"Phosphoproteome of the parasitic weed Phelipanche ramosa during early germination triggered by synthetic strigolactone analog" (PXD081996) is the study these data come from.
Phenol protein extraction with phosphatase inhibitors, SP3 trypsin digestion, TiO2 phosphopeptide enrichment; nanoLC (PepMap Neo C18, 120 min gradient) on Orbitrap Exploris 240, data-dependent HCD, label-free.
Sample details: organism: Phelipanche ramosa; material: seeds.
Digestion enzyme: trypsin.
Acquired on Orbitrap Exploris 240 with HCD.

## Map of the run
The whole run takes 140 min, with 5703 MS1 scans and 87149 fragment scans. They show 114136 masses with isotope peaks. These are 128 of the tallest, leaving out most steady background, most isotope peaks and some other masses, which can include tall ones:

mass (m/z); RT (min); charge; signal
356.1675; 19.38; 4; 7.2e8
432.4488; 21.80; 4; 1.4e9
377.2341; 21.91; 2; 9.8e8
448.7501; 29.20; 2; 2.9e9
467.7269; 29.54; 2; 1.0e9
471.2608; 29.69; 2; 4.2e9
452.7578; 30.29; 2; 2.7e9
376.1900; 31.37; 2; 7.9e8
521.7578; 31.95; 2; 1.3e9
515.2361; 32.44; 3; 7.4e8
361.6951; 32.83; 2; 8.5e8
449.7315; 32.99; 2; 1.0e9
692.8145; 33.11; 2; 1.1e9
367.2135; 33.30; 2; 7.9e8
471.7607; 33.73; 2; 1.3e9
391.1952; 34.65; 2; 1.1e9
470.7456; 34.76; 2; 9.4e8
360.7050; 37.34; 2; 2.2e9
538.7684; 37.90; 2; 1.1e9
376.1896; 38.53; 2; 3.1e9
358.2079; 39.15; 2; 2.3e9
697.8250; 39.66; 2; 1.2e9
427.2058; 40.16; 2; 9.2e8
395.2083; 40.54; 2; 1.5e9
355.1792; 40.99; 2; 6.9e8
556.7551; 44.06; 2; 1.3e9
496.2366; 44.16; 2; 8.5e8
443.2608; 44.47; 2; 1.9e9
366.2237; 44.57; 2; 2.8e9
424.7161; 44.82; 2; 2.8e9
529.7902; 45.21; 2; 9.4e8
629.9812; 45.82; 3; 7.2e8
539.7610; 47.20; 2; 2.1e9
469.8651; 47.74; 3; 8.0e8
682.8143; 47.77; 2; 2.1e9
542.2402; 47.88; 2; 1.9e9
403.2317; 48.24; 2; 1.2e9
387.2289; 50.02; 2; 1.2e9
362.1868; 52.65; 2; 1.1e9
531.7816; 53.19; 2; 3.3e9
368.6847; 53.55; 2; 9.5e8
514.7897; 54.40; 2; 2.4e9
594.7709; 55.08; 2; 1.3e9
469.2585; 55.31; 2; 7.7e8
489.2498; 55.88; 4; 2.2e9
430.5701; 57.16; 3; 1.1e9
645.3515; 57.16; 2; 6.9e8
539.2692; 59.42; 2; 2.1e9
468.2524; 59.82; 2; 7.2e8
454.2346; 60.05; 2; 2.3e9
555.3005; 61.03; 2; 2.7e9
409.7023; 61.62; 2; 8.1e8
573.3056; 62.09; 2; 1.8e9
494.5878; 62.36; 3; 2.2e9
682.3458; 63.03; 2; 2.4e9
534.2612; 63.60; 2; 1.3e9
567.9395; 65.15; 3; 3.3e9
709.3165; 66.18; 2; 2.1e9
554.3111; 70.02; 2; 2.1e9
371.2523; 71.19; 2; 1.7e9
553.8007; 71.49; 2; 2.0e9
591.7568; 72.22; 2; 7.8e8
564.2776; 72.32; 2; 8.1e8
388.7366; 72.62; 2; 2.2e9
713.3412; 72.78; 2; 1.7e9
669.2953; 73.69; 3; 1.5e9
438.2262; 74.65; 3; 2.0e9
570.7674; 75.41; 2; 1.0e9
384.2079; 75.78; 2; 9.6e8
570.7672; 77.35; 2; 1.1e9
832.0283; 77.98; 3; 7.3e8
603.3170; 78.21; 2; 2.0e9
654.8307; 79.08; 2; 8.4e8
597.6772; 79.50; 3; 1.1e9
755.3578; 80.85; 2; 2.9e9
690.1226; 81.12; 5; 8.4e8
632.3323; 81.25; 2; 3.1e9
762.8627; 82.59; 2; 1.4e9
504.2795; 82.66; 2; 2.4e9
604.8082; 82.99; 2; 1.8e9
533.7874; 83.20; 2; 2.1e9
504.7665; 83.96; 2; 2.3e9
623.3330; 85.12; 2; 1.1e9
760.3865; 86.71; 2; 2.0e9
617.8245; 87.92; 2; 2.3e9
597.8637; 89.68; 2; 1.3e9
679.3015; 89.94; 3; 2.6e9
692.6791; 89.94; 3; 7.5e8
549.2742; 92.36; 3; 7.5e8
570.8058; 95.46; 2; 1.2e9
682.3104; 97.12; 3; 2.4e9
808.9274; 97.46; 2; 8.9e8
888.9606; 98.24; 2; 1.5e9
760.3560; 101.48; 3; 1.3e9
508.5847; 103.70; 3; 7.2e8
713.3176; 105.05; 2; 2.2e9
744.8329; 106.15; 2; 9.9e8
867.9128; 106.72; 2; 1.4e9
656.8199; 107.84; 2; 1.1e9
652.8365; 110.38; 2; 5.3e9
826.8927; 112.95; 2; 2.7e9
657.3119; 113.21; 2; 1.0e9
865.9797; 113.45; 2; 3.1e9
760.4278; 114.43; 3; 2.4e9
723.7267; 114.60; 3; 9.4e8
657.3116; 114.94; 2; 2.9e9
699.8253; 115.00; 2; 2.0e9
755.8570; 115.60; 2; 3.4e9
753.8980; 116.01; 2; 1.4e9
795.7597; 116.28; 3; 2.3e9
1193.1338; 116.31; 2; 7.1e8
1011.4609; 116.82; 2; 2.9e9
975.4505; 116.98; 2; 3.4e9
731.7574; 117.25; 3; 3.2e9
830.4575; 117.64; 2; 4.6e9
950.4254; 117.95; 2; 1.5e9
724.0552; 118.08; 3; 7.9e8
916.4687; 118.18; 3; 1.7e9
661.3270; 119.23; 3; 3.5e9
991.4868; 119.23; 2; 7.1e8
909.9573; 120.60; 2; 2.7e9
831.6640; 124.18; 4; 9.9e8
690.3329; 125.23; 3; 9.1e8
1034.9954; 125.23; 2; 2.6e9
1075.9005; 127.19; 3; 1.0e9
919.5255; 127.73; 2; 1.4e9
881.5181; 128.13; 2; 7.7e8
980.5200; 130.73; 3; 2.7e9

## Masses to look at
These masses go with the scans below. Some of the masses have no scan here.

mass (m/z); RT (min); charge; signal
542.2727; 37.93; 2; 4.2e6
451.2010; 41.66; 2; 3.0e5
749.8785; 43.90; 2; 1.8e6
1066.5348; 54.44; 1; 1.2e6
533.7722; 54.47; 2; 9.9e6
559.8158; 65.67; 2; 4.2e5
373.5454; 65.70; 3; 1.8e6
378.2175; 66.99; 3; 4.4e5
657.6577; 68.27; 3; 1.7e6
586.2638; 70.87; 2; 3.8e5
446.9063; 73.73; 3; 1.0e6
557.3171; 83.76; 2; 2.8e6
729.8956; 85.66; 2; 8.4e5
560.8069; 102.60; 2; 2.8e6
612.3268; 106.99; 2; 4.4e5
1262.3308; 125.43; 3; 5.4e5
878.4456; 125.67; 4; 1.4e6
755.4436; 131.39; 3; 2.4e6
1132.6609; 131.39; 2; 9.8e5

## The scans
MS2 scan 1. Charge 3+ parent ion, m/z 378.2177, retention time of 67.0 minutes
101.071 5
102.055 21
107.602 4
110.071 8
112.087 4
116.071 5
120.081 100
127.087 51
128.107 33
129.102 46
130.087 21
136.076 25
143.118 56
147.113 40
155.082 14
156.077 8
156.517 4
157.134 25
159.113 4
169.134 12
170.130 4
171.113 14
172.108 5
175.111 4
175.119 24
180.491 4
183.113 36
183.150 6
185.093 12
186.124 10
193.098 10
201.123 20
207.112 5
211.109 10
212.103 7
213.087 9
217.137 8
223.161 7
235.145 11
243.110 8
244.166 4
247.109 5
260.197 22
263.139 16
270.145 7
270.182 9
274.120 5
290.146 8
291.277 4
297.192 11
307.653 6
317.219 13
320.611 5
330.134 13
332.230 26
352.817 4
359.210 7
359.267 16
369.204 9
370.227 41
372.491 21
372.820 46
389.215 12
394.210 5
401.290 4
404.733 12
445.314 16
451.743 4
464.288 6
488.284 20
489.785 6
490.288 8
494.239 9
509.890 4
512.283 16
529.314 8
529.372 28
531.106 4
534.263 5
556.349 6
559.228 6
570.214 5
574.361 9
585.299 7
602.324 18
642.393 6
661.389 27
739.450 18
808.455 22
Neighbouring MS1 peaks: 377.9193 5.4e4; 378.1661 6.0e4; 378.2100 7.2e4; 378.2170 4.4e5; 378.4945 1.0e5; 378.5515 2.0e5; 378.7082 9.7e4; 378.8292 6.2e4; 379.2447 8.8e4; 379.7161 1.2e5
Labelled peaks: no assignments
What it could be: no peptide assigned

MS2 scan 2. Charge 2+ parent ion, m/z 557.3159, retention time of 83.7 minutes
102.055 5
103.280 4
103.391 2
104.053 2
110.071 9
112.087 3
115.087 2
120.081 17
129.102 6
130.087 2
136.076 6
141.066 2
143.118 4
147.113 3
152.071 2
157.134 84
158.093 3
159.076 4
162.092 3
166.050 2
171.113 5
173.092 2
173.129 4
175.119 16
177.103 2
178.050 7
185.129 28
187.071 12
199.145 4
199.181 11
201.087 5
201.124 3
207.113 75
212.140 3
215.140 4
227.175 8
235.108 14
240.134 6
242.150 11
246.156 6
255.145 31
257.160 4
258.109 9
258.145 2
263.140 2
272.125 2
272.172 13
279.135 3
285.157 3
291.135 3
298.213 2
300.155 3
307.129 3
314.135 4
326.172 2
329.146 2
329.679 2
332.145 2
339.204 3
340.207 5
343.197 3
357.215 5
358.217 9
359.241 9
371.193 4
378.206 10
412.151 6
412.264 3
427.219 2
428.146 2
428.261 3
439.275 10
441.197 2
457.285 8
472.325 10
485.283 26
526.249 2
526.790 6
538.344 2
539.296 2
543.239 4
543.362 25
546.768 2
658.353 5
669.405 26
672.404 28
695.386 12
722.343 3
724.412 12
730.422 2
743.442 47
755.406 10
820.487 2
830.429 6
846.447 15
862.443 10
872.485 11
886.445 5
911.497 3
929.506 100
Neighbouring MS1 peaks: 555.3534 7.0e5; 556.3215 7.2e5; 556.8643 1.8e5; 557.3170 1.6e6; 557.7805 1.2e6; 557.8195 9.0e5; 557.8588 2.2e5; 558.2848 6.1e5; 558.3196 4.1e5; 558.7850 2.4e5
Labelled peaks: y1 +R 175.119 | y2 +A 246.156 | y3 +L 359.241 | y4 +I 472.325 | y5 +A 543.362 | y6 +E 672.404 | y7 +A 743.442 | y8 +E 872.485 | y9 +G 929.506 | b2 +AL 185.129 | b3 +G 242.150 | b4 +E 371.193 | y1-17 158.093 | y9-18 911.497 | a2 157.134 | a4 343.197 | LG-28 internal 143.118 | GE-28 internal 159.076 | LG internal 171.113 | EA-28 internal 173.092 | GE internal 187.071 | IL-28 internal 199.181 | EA internal 201.087 | IL internal 227.175 | GEA internal 258.109 | AEA internal 272.125 | AIL internal 298.213 | LGE internal 300.155 | imm E 102.055 | imm R-17 112.087
What it could be: {"ALGEAEAILAR": "99%"}

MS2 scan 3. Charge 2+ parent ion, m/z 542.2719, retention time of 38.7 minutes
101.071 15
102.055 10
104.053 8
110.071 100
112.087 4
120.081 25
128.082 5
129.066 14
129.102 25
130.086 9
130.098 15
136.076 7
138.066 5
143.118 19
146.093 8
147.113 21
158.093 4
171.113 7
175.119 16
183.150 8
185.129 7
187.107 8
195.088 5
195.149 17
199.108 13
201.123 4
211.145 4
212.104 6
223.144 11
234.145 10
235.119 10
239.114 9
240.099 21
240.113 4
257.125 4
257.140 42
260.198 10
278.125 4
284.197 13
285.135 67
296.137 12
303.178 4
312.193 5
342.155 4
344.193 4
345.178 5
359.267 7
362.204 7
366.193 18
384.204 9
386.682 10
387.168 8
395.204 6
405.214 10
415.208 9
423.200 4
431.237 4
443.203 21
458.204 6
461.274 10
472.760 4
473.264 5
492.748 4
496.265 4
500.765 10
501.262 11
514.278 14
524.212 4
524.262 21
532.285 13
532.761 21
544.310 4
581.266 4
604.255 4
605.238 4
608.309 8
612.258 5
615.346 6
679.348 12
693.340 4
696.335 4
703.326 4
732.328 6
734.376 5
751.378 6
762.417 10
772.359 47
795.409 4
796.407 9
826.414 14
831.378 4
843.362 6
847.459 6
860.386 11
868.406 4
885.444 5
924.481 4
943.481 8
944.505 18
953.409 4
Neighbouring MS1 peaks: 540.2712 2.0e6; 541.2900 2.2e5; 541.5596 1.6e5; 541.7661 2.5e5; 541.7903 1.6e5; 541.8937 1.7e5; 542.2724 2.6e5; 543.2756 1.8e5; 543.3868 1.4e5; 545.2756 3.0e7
Labelled peaks: y1 +K 147.113 | y2 +S 234.145 | y3 +Q 362.204 | y4 +V 461.274 | y5 +M[Oxidation] 608.309 | y6 +A 679.348 | y7 +F 826.414 | b2 +QQ 257.125 | y1-18 129.102 | y1-17 130.086 | y3-18 344.193 | y3-17 345.178 | y5-64 544.310 | y6-64 615.346 | y7-64 762.417 | b2-18 239.114 | b2-17 240.099 | b3-17 387.168 | b4-17 458.204 | b5-18 604.255 | b5-17 605.238 | b6-18 703.326 | b7-18 831.378 | a1 101.071 | precursor-18^2 532.761 | imm M 104.053 | imm F 120.081
What it could be: {"QQFAM[Oxidation]VQSK via the M+1 peak": "99%"}

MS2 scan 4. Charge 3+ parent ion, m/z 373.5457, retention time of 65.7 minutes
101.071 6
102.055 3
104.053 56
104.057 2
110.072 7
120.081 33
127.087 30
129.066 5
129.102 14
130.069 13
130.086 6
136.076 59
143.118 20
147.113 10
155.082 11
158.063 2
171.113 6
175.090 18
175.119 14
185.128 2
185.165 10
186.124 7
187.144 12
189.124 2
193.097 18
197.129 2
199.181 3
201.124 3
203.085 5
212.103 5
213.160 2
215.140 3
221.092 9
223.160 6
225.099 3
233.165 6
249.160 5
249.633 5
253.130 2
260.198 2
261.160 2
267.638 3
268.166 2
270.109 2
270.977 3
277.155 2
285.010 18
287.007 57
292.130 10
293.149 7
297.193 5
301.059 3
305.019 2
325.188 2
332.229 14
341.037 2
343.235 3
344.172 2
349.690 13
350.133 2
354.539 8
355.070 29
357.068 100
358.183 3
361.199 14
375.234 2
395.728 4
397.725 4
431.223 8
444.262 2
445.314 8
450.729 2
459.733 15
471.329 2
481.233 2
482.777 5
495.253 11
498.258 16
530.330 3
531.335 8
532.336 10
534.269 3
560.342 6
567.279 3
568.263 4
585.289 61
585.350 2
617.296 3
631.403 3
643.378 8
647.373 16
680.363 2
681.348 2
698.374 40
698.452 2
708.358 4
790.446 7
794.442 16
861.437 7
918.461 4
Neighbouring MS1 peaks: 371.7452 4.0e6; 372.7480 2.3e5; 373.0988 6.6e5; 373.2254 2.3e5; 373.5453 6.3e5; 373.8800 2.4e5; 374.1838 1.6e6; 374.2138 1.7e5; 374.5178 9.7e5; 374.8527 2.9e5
Labelled peaks: y1 +K 147.113 | y3 +GK 332.229 | y4 +I 445.314 | y4^2 223.160 | y5 +D 560.342 | y6 +S 647.373 | y7 +F 794.442 | y7^2 397.725 | y9^2 +GL 482.777 | y10^3 +P 354.539 | b2 +GP 155.082 | b3 +G 212.103 | b4 +L 325.188 | y1-18 129.102 | y1-17 130.086 | a2 127.087 | a4 297.193 | imm F 120.081
What it could be: {"GPGLFSDIGKK": "99%"}
Probable co-eluting peptide: MAGYLSHWR, charge 3, m/z 374.18; its peaks: y1 175.119 | b2 203.085 | y2 361.199 | y3 498.258 | y4 585.289 | y5 698.374 | y6 861.437 | y7 918.461

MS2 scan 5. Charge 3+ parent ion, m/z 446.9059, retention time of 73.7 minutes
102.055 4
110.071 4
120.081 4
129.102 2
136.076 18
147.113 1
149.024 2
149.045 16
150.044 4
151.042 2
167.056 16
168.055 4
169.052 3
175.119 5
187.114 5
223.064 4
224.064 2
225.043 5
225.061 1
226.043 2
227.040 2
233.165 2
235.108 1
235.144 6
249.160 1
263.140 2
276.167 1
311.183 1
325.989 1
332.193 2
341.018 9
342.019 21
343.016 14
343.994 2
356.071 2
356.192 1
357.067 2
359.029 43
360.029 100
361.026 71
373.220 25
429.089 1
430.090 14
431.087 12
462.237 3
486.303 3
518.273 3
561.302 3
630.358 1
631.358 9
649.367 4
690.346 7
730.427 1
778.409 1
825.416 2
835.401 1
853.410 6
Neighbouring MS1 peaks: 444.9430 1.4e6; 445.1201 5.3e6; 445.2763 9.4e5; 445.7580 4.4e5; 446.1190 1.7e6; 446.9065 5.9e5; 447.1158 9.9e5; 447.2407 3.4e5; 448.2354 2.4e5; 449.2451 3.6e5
Labelled peaks: y1 +R 175.119 | y2 +T 276.167 | y3 +P 373.220 | y3^2 187.114 | y4 +I 486.303 | y5 +Y 649.367 | y6 +E 778.409 | b4 462.237 | b5 +V 561.302 | b6 +E 690.346 | b7 +Y 853.410 | y3-17 356.192 | y4-17^2 235.144 | y5-18 631.358 | b7-18 835.401 | a7 825.416 | imm E 102.055 | imm F 120.081 | imm Y 136.076
What it could be: {"KGEFVEYIPTR": "99%"}

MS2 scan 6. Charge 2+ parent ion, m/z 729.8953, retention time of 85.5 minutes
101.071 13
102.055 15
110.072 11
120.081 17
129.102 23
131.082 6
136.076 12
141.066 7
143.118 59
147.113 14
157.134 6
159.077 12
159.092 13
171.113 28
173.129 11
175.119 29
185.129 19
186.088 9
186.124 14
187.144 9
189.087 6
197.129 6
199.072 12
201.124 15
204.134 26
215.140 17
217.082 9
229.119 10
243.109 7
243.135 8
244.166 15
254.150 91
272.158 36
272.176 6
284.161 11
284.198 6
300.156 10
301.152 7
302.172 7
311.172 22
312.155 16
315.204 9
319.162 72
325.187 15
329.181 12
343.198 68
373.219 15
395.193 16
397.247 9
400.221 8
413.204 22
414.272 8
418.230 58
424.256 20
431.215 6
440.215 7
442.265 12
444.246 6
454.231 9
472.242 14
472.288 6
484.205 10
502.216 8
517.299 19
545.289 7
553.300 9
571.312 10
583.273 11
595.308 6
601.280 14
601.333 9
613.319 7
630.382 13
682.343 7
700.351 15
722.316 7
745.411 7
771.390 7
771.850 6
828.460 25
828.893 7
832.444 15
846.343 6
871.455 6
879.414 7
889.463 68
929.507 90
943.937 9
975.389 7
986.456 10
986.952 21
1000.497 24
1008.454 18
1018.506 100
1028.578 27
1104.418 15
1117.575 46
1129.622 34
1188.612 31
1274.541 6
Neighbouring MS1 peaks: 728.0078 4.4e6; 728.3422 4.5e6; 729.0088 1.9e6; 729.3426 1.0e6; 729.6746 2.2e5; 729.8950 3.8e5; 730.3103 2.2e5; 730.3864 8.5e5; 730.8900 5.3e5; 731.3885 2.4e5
Labelled peaks: y1 +R 175.119 | y3 +TP 373.219 | y4 +V 472.288 | y5 +E 601.333 | y7 +VQ 828.460 | y8 +T 929.507 | y9 +V 1028.578 | y10 +T 1129.622 | b2 +ES 217.082 | b4 +IT 431.215 | b2-18 199.072 | b3-18 312.155 | b4-18 413.204 | b6-18 613.319 | a1 102.055 | a2 189.087 | a3 302.172 | imm Q 101.071
What it could be: {"ESITVTVQEVTPR": "99%"}

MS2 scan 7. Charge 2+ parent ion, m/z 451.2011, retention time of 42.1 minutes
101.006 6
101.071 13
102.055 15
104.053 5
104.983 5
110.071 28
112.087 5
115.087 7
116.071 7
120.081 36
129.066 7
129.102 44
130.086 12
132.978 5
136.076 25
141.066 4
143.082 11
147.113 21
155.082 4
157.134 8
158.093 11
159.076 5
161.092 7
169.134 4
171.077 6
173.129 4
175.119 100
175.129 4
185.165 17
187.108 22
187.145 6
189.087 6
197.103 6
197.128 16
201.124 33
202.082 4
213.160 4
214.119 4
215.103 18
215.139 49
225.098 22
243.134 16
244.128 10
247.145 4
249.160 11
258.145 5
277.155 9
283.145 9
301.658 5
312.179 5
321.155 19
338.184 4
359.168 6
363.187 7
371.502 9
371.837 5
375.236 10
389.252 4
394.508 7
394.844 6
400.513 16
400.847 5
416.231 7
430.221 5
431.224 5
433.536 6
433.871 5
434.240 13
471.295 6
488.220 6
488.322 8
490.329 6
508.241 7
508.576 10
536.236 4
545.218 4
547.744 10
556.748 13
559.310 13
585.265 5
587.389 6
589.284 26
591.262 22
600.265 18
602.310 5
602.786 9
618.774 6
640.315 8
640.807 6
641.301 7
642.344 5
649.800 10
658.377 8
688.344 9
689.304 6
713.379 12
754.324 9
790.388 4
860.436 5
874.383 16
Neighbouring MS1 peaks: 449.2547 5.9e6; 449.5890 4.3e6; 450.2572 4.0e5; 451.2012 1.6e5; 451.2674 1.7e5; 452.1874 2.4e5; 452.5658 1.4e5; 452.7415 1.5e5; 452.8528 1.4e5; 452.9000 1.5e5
Labelled peaks: no assignments
What it could be: unknown

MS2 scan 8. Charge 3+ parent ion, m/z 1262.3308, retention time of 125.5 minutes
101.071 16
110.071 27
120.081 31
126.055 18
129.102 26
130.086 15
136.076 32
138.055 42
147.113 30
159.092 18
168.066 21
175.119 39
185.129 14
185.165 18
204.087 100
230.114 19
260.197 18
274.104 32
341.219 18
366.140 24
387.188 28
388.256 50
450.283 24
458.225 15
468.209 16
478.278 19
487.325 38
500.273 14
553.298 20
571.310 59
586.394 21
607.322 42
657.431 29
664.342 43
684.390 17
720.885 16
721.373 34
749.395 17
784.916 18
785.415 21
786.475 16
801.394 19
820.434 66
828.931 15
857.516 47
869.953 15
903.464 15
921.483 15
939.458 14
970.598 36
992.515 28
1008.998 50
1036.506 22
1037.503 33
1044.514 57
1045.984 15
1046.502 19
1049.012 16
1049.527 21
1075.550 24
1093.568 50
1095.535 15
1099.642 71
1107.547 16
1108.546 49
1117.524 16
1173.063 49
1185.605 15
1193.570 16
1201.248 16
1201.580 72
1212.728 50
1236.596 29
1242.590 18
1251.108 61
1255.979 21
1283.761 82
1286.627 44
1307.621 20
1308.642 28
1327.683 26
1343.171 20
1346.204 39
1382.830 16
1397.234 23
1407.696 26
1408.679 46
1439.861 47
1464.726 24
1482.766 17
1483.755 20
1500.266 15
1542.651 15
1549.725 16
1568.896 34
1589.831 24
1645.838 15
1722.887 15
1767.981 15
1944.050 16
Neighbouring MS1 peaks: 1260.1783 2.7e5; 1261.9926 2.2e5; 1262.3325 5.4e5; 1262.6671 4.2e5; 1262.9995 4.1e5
Labelled peaks: y1 +K 147.113 | y2 +L 260.197 | y4 +GA 388.256 | y5 +V 487.325 | y6 +V 586.394 | y7 +A 657.431 | y8 +E 786.475 | y9 +A 857.516 | y10 +I 970.598 | y11 +E 1099.642 | y12 +I 1212.728 | y13 +A 1283.761 | y14 +V 1382.830 | y15 +G 1439.861 | y16 +E 1568.896 | y18 +AQ 1767.981 | y27^2 1346.204 | y30^2 +TAT 1482.766 | b3 +LVQ 341.219 | b4 +H 478.278 | b5 +E 607.322 | b6 +N 721.373 | b7 +V 820.434 | b8 +T 921.483 | b9 +A 992.515 | b10 +T 1093.568 | b12 +PH 1327.683 | b12^2 664.342 | b13^2 +L 720.885 | b14^2 +G 749.395 | b15^2 +A 784.916 | b19^2 1008.998 | b20^2 +A 1044.514 | b21^2 +Q 1108.546 | b22^2 +E 1173.063 | b23^2 +G 1201.580 | b24^2 +V 1251.108 | b25^2 +A 1286.627 | b26^2 +I 1343.171 | b27^2 +E 1407.696 | y1-18 129.102 | y1-17 130.086 | b8-18 903.464 | b10-18 1075.550 | b17-18^2 869.953 | b24-17^2 1242.590 | a2 185.165 | a4 450.283 | precursor-18^3 1255.979 | AI internal 185.129 | imm Q 101.071 | imm H 110.071 | b15^2 M+1 785.415
What it could be: {"LVQHENVTATPHLGASTMEAQEGVAIEIAEAVVGALK via the M+1 peak": "99%"}

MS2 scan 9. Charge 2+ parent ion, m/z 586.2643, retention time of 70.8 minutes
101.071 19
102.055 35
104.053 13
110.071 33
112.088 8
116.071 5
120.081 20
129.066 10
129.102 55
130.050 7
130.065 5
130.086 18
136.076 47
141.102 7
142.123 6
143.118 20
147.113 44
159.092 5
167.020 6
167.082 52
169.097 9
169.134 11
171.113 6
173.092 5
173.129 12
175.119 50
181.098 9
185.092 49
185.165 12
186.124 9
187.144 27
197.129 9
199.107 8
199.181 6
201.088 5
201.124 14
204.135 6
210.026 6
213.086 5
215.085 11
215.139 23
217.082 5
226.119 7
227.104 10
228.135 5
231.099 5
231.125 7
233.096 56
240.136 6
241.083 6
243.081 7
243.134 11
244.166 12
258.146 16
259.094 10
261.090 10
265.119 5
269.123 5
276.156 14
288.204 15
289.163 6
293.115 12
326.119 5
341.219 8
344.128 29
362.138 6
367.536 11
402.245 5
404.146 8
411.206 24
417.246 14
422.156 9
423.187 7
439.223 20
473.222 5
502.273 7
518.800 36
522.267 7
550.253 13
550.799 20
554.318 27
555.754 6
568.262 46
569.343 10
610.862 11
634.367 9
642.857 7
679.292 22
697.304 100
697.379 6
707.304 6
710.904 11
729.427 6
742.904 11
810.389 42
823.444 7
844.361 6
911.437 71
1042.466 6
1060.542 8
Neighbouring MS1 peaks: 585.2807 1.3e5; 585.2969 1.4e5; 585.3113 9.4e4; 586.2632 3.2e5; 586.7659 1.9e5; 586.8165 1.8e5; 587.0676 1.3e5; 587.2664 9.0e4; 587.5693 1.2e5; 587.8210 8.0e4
Labelled peaks: y1 +K 147.113 | y2 +E 276.156 | y3 +Y 439.223 | y4 +E 568.262 | y5 +E 697.304 | y6 +L 810.389 | y7 +T 911.437 | b2 +EM 261.090 | b3 +T 362.138 | y1-18 129.102 | y1-17 130.086 | y2-18 258.146 | y4-18 550.253 | y5-18 679.292 | b2-18 243.081 | b3-18 344.128 | a1 102.055 | a2 233.096 | EEY-18 internal 404.146 | EEY internal 422.156 | TLEE internal 473.222 | imm M 104.053 | imm Y 136.076
What it could be: {"EMTLEEYEK": "99%"}

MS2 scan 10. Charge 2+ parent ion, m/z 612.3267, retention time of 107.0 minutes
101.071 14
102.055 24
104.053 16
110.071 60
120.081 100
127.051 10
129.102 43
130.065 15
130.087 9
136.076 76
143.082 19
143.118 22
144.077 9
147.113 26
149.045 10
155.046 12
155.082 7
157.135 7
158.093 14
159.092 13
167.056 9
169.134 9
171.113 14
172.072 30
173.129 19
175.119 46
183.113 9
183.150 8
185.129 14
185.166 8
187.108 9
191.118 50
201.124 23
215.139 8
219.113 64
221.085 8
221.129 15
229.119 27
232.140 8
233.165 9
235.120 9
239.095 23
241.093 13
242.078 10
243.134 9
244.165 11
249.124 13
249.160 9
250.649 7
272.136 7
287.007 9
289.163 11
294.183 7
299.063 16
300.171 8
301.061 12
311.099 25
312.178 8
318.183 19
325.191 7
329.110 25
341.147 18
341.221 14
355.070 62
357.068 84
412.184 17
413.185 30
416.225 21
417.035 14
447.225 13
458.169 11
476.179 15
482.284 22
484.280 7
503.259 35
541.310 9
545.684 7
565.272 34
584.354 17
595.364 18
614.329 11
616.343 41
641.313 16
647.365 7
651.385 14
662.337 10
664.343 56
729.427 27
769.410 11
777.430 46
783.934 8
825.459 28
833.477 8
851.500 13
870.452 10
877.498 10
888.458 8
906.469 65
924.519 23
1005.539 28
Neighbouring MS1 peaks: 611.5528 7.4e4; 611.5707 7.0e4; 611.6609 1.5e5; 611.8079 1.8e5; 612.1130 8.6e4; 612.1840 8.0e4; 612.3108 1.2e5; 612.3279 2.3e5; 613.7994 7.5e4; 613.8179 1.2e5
Labelled peaks: y1 +R 175.119 | y2 +N 289.163 | y4 +FE 565.272 | y5 +V 664.343 | y6 +I 777.430 | y7 +E 906.469 | y8 +V 1005.539 | b2 +AF 219.113 | b3 +V 318.183 | b4 +E 447.225 | y1-17 158.093 | y2-17 272.136 | y7-18 888.458 | b3-18 300.171 | a2 191.118 | imm E 102.055 | imm F 120.081
What it could be: {"AFVEIVFENR": "98%"}

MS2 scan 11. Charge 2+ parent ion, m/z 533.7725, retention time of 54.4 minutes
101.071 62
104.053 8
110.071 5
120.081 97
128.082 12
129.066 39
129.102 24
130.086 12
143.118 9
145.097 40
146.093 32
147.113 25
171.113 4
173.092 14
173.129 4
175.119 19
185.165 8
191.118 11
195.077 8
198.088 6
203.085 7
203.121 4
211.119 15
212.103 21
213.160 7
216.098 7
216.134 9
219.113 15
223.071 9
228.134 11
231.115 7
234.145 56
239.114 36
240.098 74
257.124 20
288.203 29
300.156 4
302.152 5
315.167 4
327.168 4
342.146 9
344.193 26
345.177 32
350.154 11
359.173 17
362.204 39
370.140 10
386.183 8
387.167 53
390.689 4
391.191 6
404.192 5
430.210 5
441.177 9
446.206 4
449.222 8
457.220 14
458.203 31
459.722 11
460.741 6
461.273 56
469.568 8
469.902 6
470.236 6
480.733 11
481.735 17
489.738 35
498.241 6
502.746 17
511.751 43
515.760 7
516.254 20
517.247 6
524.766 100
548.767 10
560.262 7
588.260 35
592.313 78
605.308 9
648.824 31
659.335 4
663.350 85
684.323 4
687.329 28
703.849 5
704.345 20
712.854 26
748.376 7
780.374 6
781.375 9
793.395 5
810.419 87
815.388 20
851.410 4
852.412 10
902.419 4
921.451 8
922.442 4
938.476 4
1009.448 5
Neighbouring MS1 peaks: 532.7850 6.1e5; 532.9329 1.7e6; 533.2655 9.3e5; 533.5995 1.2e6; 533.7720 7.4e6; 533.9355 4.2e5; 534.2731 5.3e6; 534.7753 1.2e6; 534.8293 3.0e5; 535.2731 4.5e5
Labelled peaks: y1 +K 147.113 | y2 +S 234.145 | y3 +Q 362.204 | y4 +V 461.273 | y5 +M 592.313 | y6 +A 663.350 | y7 +F 810.419 | y8 +Q 938.476 | b2 +QQ 257.124 | b3 +F 404.192 | y1-18 129.102 | y1-17 130.086 | y2-18 216.134 | y3-18 344.193 | y3-17 345.177 | y7-17 793.395 | y8-17 921.451 | y8-18^2 460.741 | b2-18 239.114 | b2-17 240.098 | b3-18 386.183 | b3-17 387.167 | b4-18 457.220 | b4-17 458.203 | b5-18 588.260 | b6-18 687.329 | b7-18 815.388 | b8-18 902.419 | a1 101.071 | precursor-18^2 524.766 | FA-28 internal 191.118 | QS-18 internal 198.088 | AM internal 203.085 | MV-28 internal 203.121 | QS internal 216.098 | FA internal 219.113 | VQ internal 228.134 | MV internal 231.115 | AMV internal 302.152 | VQS internal 315.167 | FAM internal 350.154 | MVQ internal 359.173 | AMVQ internal 430.210 | MVQS internal 446.206 | FAMV internal 449.222 | imm M 104.053 | imm F 120.081
What it could be: {"QQFAMVQSK": "99%"}

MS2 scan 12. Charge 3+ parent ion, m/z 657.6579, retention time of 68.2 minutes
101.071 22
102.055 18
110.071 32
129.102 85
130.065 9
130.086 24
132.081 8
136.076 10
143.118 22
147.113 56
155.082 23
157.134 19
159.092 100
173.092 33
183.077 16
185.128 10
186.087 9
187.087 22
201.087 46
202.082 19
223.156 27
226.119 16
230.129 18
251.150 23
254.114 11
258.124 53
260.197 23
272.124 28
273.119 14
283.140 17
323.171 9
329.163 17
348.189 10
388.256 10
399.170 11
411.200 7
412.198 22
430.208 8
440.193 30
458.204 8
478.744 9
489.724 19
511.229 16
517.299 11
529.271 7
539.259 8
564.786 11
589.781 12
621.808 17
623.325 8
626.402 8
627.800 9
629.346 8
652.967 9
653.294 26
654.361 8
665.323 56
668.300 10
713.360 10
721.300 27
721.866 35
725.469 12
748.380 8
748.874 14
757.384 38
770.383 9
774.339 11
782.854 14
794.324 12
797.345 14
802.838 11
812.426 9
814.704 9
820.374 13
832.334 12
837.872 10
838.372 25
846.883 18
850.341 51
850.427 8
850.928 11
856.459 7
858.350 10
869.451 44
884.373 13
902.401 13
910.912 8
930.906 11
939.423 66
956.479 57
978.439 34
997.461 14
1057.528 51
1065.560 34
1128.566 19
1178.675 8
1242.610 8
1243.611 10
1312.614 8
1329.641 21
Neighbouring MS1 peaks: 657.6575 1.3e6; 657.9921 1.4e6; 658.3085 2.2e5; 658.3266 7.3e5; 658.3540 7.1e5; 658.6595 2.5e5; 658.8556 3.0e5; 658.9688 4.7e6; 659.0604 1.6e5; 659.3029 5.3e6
Labelled peaks: no assignments
What it could be: unassigned

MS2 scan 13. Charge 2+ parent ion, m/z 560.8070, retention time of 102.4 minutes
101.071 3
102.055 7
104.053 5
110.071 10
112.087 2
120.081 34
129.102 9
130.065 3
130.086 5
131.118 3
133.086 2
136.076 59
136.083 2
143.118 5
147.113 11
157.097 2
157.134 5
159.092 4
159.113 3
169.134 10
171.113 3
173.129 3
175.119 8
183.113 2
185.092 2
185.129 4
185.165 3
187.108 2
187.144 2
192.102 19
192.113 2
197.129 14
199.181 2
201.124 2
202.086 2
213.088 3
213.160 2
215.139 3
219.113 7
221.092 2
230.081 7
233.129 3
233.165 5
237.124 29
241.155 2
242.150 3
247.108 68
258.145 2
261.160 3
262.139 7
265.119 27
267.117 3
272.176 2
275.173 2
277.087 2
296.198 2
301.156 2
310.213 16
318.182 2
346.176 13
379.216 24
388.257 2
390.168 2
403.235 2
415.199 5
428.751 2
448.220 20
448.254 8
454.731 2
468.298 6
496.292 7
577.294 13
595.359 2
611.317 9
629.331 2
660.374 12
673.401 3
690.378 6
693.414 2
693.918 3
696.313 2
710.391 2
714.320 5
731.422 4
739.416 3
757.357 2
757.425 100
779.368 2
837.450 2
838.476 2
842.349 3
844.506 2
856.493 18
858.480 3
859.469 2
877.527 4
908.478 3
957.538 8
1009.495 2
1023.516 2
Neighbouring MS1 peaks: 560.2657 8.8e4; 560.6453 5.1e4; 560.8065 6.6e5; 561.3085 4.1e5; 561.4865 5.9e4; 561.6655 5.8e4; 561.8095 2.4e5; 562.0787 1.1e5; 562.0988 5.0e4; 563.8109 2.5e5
Labelled peaks: y1 +K 147.113 | y2 +D 262.139 | y3 +W 448.220 | y5 +VL 660.374 | y6 +P 757.425 | y6^2 379.216 | y7 +V 856.493 | y7^2 428.751 | y8 +T 957.538 | b2 +YT 265.119 | b7 859.469 | y1-18 129.102 | y1-17 130.086 | y6-18 739.416 | y7-18 838.476 | b2-18 247.108 | b3-18 346.176 | a2 237.124 | VP-28 internal 169.134 | TV-28 internal 173.129 | TV-18 internal 183.113 | VL-28 internal 185.165 | VP internal 197.129 | TV internal 201.124 | VL internal 213.160 | VPV internal 296.198 | PVL internal 310.213 | LWD internal 415.199 | PVLW internal 496.292 | PVLWD internal 611.317 | imm Y 136.076 | imm W 159.092
What it could be: {"YTVPVLWDK": "99%"}

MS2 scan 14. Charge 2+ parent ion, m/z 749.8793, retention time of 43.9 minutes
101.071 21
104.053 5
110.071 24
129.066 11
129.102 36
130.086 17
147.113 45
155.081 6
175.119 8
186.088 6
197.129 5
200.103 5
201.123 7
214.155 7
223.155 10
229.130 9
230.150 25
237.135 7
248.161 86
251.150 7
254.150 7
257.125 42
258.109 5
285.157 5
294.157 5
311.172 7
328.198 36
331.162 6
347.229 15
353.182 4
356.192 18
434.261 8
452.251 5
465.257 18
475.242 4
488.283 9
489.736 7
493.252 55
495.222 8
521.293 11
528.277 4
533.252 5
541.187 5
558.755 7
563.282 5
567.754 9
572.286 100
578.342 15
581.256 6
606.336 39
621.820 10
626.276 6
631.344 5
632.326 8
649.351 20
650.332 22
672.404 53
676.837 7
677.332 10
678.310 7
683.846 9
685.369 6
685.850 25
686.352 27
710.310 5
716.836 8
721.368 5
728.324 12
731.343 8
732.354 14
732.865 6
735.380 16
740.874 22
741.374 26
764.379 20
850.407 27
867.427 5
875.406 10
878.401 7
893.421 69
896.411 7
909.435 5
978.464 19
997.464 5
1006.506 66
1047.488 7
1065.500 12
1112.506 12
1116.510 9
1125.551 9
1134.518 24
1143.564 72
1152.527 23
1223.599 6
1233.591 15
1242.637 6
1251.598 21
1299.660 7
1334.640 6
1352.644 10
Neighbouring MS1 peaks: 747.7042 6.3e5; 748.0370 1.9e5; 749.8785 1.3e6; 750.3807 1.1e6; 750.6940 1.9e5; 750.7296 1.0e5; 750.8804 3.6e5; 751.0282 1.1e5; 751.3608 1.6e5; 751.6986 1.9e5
Labelled peaks: y1 +K 147.113 | y2 +T 248.161 | y3 +V 347.229 | y4 +S 434.261 | y5 +S 521.293 | y6 +Q 649.351 | y7 +D 764.379 | y8 +E 893.421 | y9 +I 1006.506 | y10 +H 1143.564 | y10^2 572.286 | y11 +V 1242.637 | y11^2 621.820 | y12 +G 1299.660 | y12^2 650.332 | y13^2 +A 685.850 | y14^2 +A 721.368 | b2 +GA 129.066 | b3 +A 200.103 | b4 +G 257.125 | b5 +V 356.192 | b6 +H 493.252 | b7 +I 606.336 | b8 +E 735.380 | b9 +D 850.407 | b10 +Q 978.464 | b10^2 489.736 | b11 +S 1065.500 | b11^2 533.252 | b12 +S 1152.527 | b13 +V 1251.598 | b14 +T 1352.644 | y1-18 129.102 | y1-17 130.086 | y2-18 230.150 | y6-18 631.344 | y6-17 632.326 | y8-18 875.406 | y10-18 1125.551 | y10-18^2 563.282 | y13-17^2 677.332 | b6-18 475.242 | b11-18 1047.488 | b12-18 1134.518 | b13-18 1233.591 | b14-18 1334.640 | a2 101.071 | a4 229.130 | a5 328.198 | a6 465.257 | a7 578.342 | a13 1223.599 | precursor-18^2 740.874 | VT internal 201.123 | HI-28 internal 223.155 | VH internal 237.135 | HI internal 251.150 | GVH internal 294.157 | HIED internal 495.222 | imm H 110.071 | y13^2 M+1 686.352 | precursor-18^2 M+1 741.374
What it could be: {"GAAGVHIEDQSSVTK": "80%", "GAAGVHLEDQSSVTK": "15%"}

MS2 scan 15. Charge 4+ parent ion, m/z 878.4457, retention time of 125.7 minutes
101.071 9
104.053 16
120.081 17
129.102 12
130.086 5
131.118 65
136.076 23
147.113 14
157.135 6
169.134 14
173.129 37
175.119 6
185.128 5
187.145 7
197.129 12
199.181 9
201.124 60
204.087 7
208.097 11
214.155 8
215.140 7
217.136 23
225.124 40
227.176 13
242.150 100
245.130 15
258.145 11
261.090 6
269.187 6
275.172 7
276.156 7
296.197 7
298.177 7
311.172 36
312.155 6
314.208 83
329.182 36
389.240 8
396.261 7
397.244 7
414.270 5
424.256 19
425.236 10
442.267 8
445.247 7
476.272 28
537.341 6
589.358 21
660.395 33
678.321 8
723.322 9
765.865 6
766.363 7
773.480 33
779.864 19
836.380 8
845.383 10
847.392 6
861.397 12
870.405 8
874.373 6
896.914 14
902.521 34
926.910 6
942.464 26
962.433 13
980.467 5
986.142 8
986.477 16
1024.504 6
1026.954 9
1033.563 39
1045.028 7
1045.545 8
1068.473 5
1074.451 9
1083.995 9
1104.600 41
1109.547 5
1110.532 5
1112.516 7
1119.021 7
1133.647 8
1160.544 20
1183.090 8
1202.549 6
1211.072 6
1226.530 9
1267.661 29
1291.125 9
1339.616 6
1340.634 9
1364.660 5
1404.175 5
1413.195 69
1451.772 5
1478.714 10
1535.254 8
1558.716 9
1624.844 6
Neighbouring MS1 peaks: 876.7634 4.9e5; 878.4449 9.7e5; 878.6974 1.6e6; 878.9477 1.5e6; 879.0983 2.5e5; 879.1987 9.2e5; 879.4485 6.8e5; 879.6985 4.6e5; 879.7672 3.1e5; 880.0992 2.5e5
Labelled peaks: no assignments
What it could be: unknown

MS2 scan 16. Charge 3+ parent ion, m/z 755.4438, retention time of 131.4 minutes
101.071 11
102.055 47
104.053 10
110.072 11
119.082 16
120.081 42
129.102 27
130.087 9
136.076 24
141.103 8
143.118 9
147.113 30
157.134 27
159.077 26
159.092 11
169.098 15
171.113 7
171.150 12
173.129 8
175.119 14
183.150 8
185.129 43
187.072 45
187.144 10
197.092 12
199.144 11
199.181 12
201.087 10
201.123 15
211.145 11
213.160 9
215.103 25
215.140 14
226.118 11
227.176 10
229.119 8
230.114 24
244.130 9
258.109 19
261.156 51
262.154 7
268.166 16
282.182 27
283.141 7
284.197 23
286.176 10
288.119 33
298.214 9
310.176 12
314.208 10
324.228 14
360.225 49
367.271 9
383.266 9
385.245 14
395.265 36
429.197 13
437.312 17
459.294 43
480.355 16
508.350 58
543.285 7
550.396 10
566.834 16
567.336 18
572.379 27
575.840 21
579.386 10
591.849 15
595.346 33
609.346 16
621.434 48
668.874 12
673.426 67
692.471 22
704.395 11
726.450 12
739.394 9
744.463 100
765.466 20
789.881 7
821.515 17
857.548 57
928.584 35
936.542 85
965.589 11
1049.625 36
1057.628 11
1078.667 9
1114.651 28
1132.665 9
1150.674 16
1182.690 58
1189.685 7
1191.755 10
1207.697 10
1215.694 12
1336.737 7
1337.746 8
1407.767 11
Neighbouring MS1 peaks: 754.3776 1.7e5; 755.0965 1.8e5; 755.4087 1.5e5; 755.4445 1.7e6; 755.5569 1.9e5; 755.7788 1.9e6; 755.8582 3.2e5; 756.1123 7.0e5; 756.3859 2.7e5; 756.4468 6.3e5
Labelled peaks: y1 +K 147.113 | y2 +N 261.156 | y3 +V 360.225 | y4 +V 459.294 | y5 +L 572.379 | y6 +T 673.426 | y7 +A 744.463 | y8 +L 857.548 | y9 +A 928.584 | y10 +E 1057.628 | y11 +G 1114.651 | y12 +T 1215.694 | b2 +AP 169.098 | b3 +L 282.182 | b4 +L 395.265 | b5 +I 508.350 | b6 +I 621.434 | b7 +A 692.471 | b8 +E 821.515 | b9 +D 936.542 | b10 +I 1049.625 | b11 +T 1150.674 | b12 +G 1207.697 | b13 +E 1336.737 | b14 +A 1407.767 | y1-18 129.102 | y1-17 130.087 | y2-17 244.130 | y7-18 726.450 | b11-18 1132.665 | b12-18 1189.685 | a2 141.103 | a4 367.271 | a5 480.355 | IA-28 internal 157.134 | TG internal 159.077 | VV-28 internal 171.150 | PL-28 internal 183.150 | IA internal 185.129 | GE internal 187.072 | IT-28 internal 187.144 | VV internal 199.144 | LL-28 internal 199.181 | AE internal 201.087 | DI-28 internal 201.123 | PL internal 211.145 | LV internal 213.160 | IT internal 215.140 | LL internal 227.176 | DI internal 229.119 | GEA internal 258.109 | LAT-18 internal 268.166 | LAT internal 286.176 | TGE internal 288.119 | IIA internal 298.214 | TLV internal 314.208 | PLL internal 324.228 | ATLV internal 385.245 | IAED internal 429.197 | PLLI internal 437.312 | PLLII internal 550.396 | imm E 102.055 | b13 M+1 1337.746
What it could be: {"APLLIIAEDITGEALATLVVNK": "95%"}

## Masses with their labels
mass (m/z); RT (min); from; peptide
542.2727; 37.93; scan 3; QQFAM[Oxidation]VQSK via the M+1 peak
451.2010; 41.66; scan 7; unknown
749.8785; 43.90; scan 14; GAAGVHIEDQSSVTK (I or L uncertain)
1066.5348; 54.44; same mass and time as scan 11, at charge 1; QQFAMVQSK
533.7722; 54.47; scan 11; QQFAMVQSK
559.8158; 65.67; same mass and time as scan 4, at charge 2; GPGLFSDIGKK
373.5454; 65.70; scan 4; GPGLFSDIGKK
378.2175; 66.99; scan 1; unknown
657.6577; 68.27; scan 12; unknown
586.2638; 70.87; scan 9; EMTLEEYEK
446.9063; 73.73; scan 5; KGEFVEYIPTR
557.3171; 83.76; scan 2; ALGEAEAILAR
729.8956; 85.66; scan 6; ESITVTVQEVTPR
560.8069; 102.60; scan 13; YTVPVLWDK
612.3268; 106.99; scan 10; AFVEIVFENR
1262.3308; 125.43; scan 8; LVQHENVTATPHLGASTMEAQEGVAIEIAEAVVGALK via the M+1 peak
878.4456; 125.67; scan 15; unknown
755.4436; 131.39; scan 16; APLLIIAEDITGEALATLVVNK
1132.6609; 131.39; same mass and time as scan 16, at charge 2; APLLIIAEDITGEALATLVVNK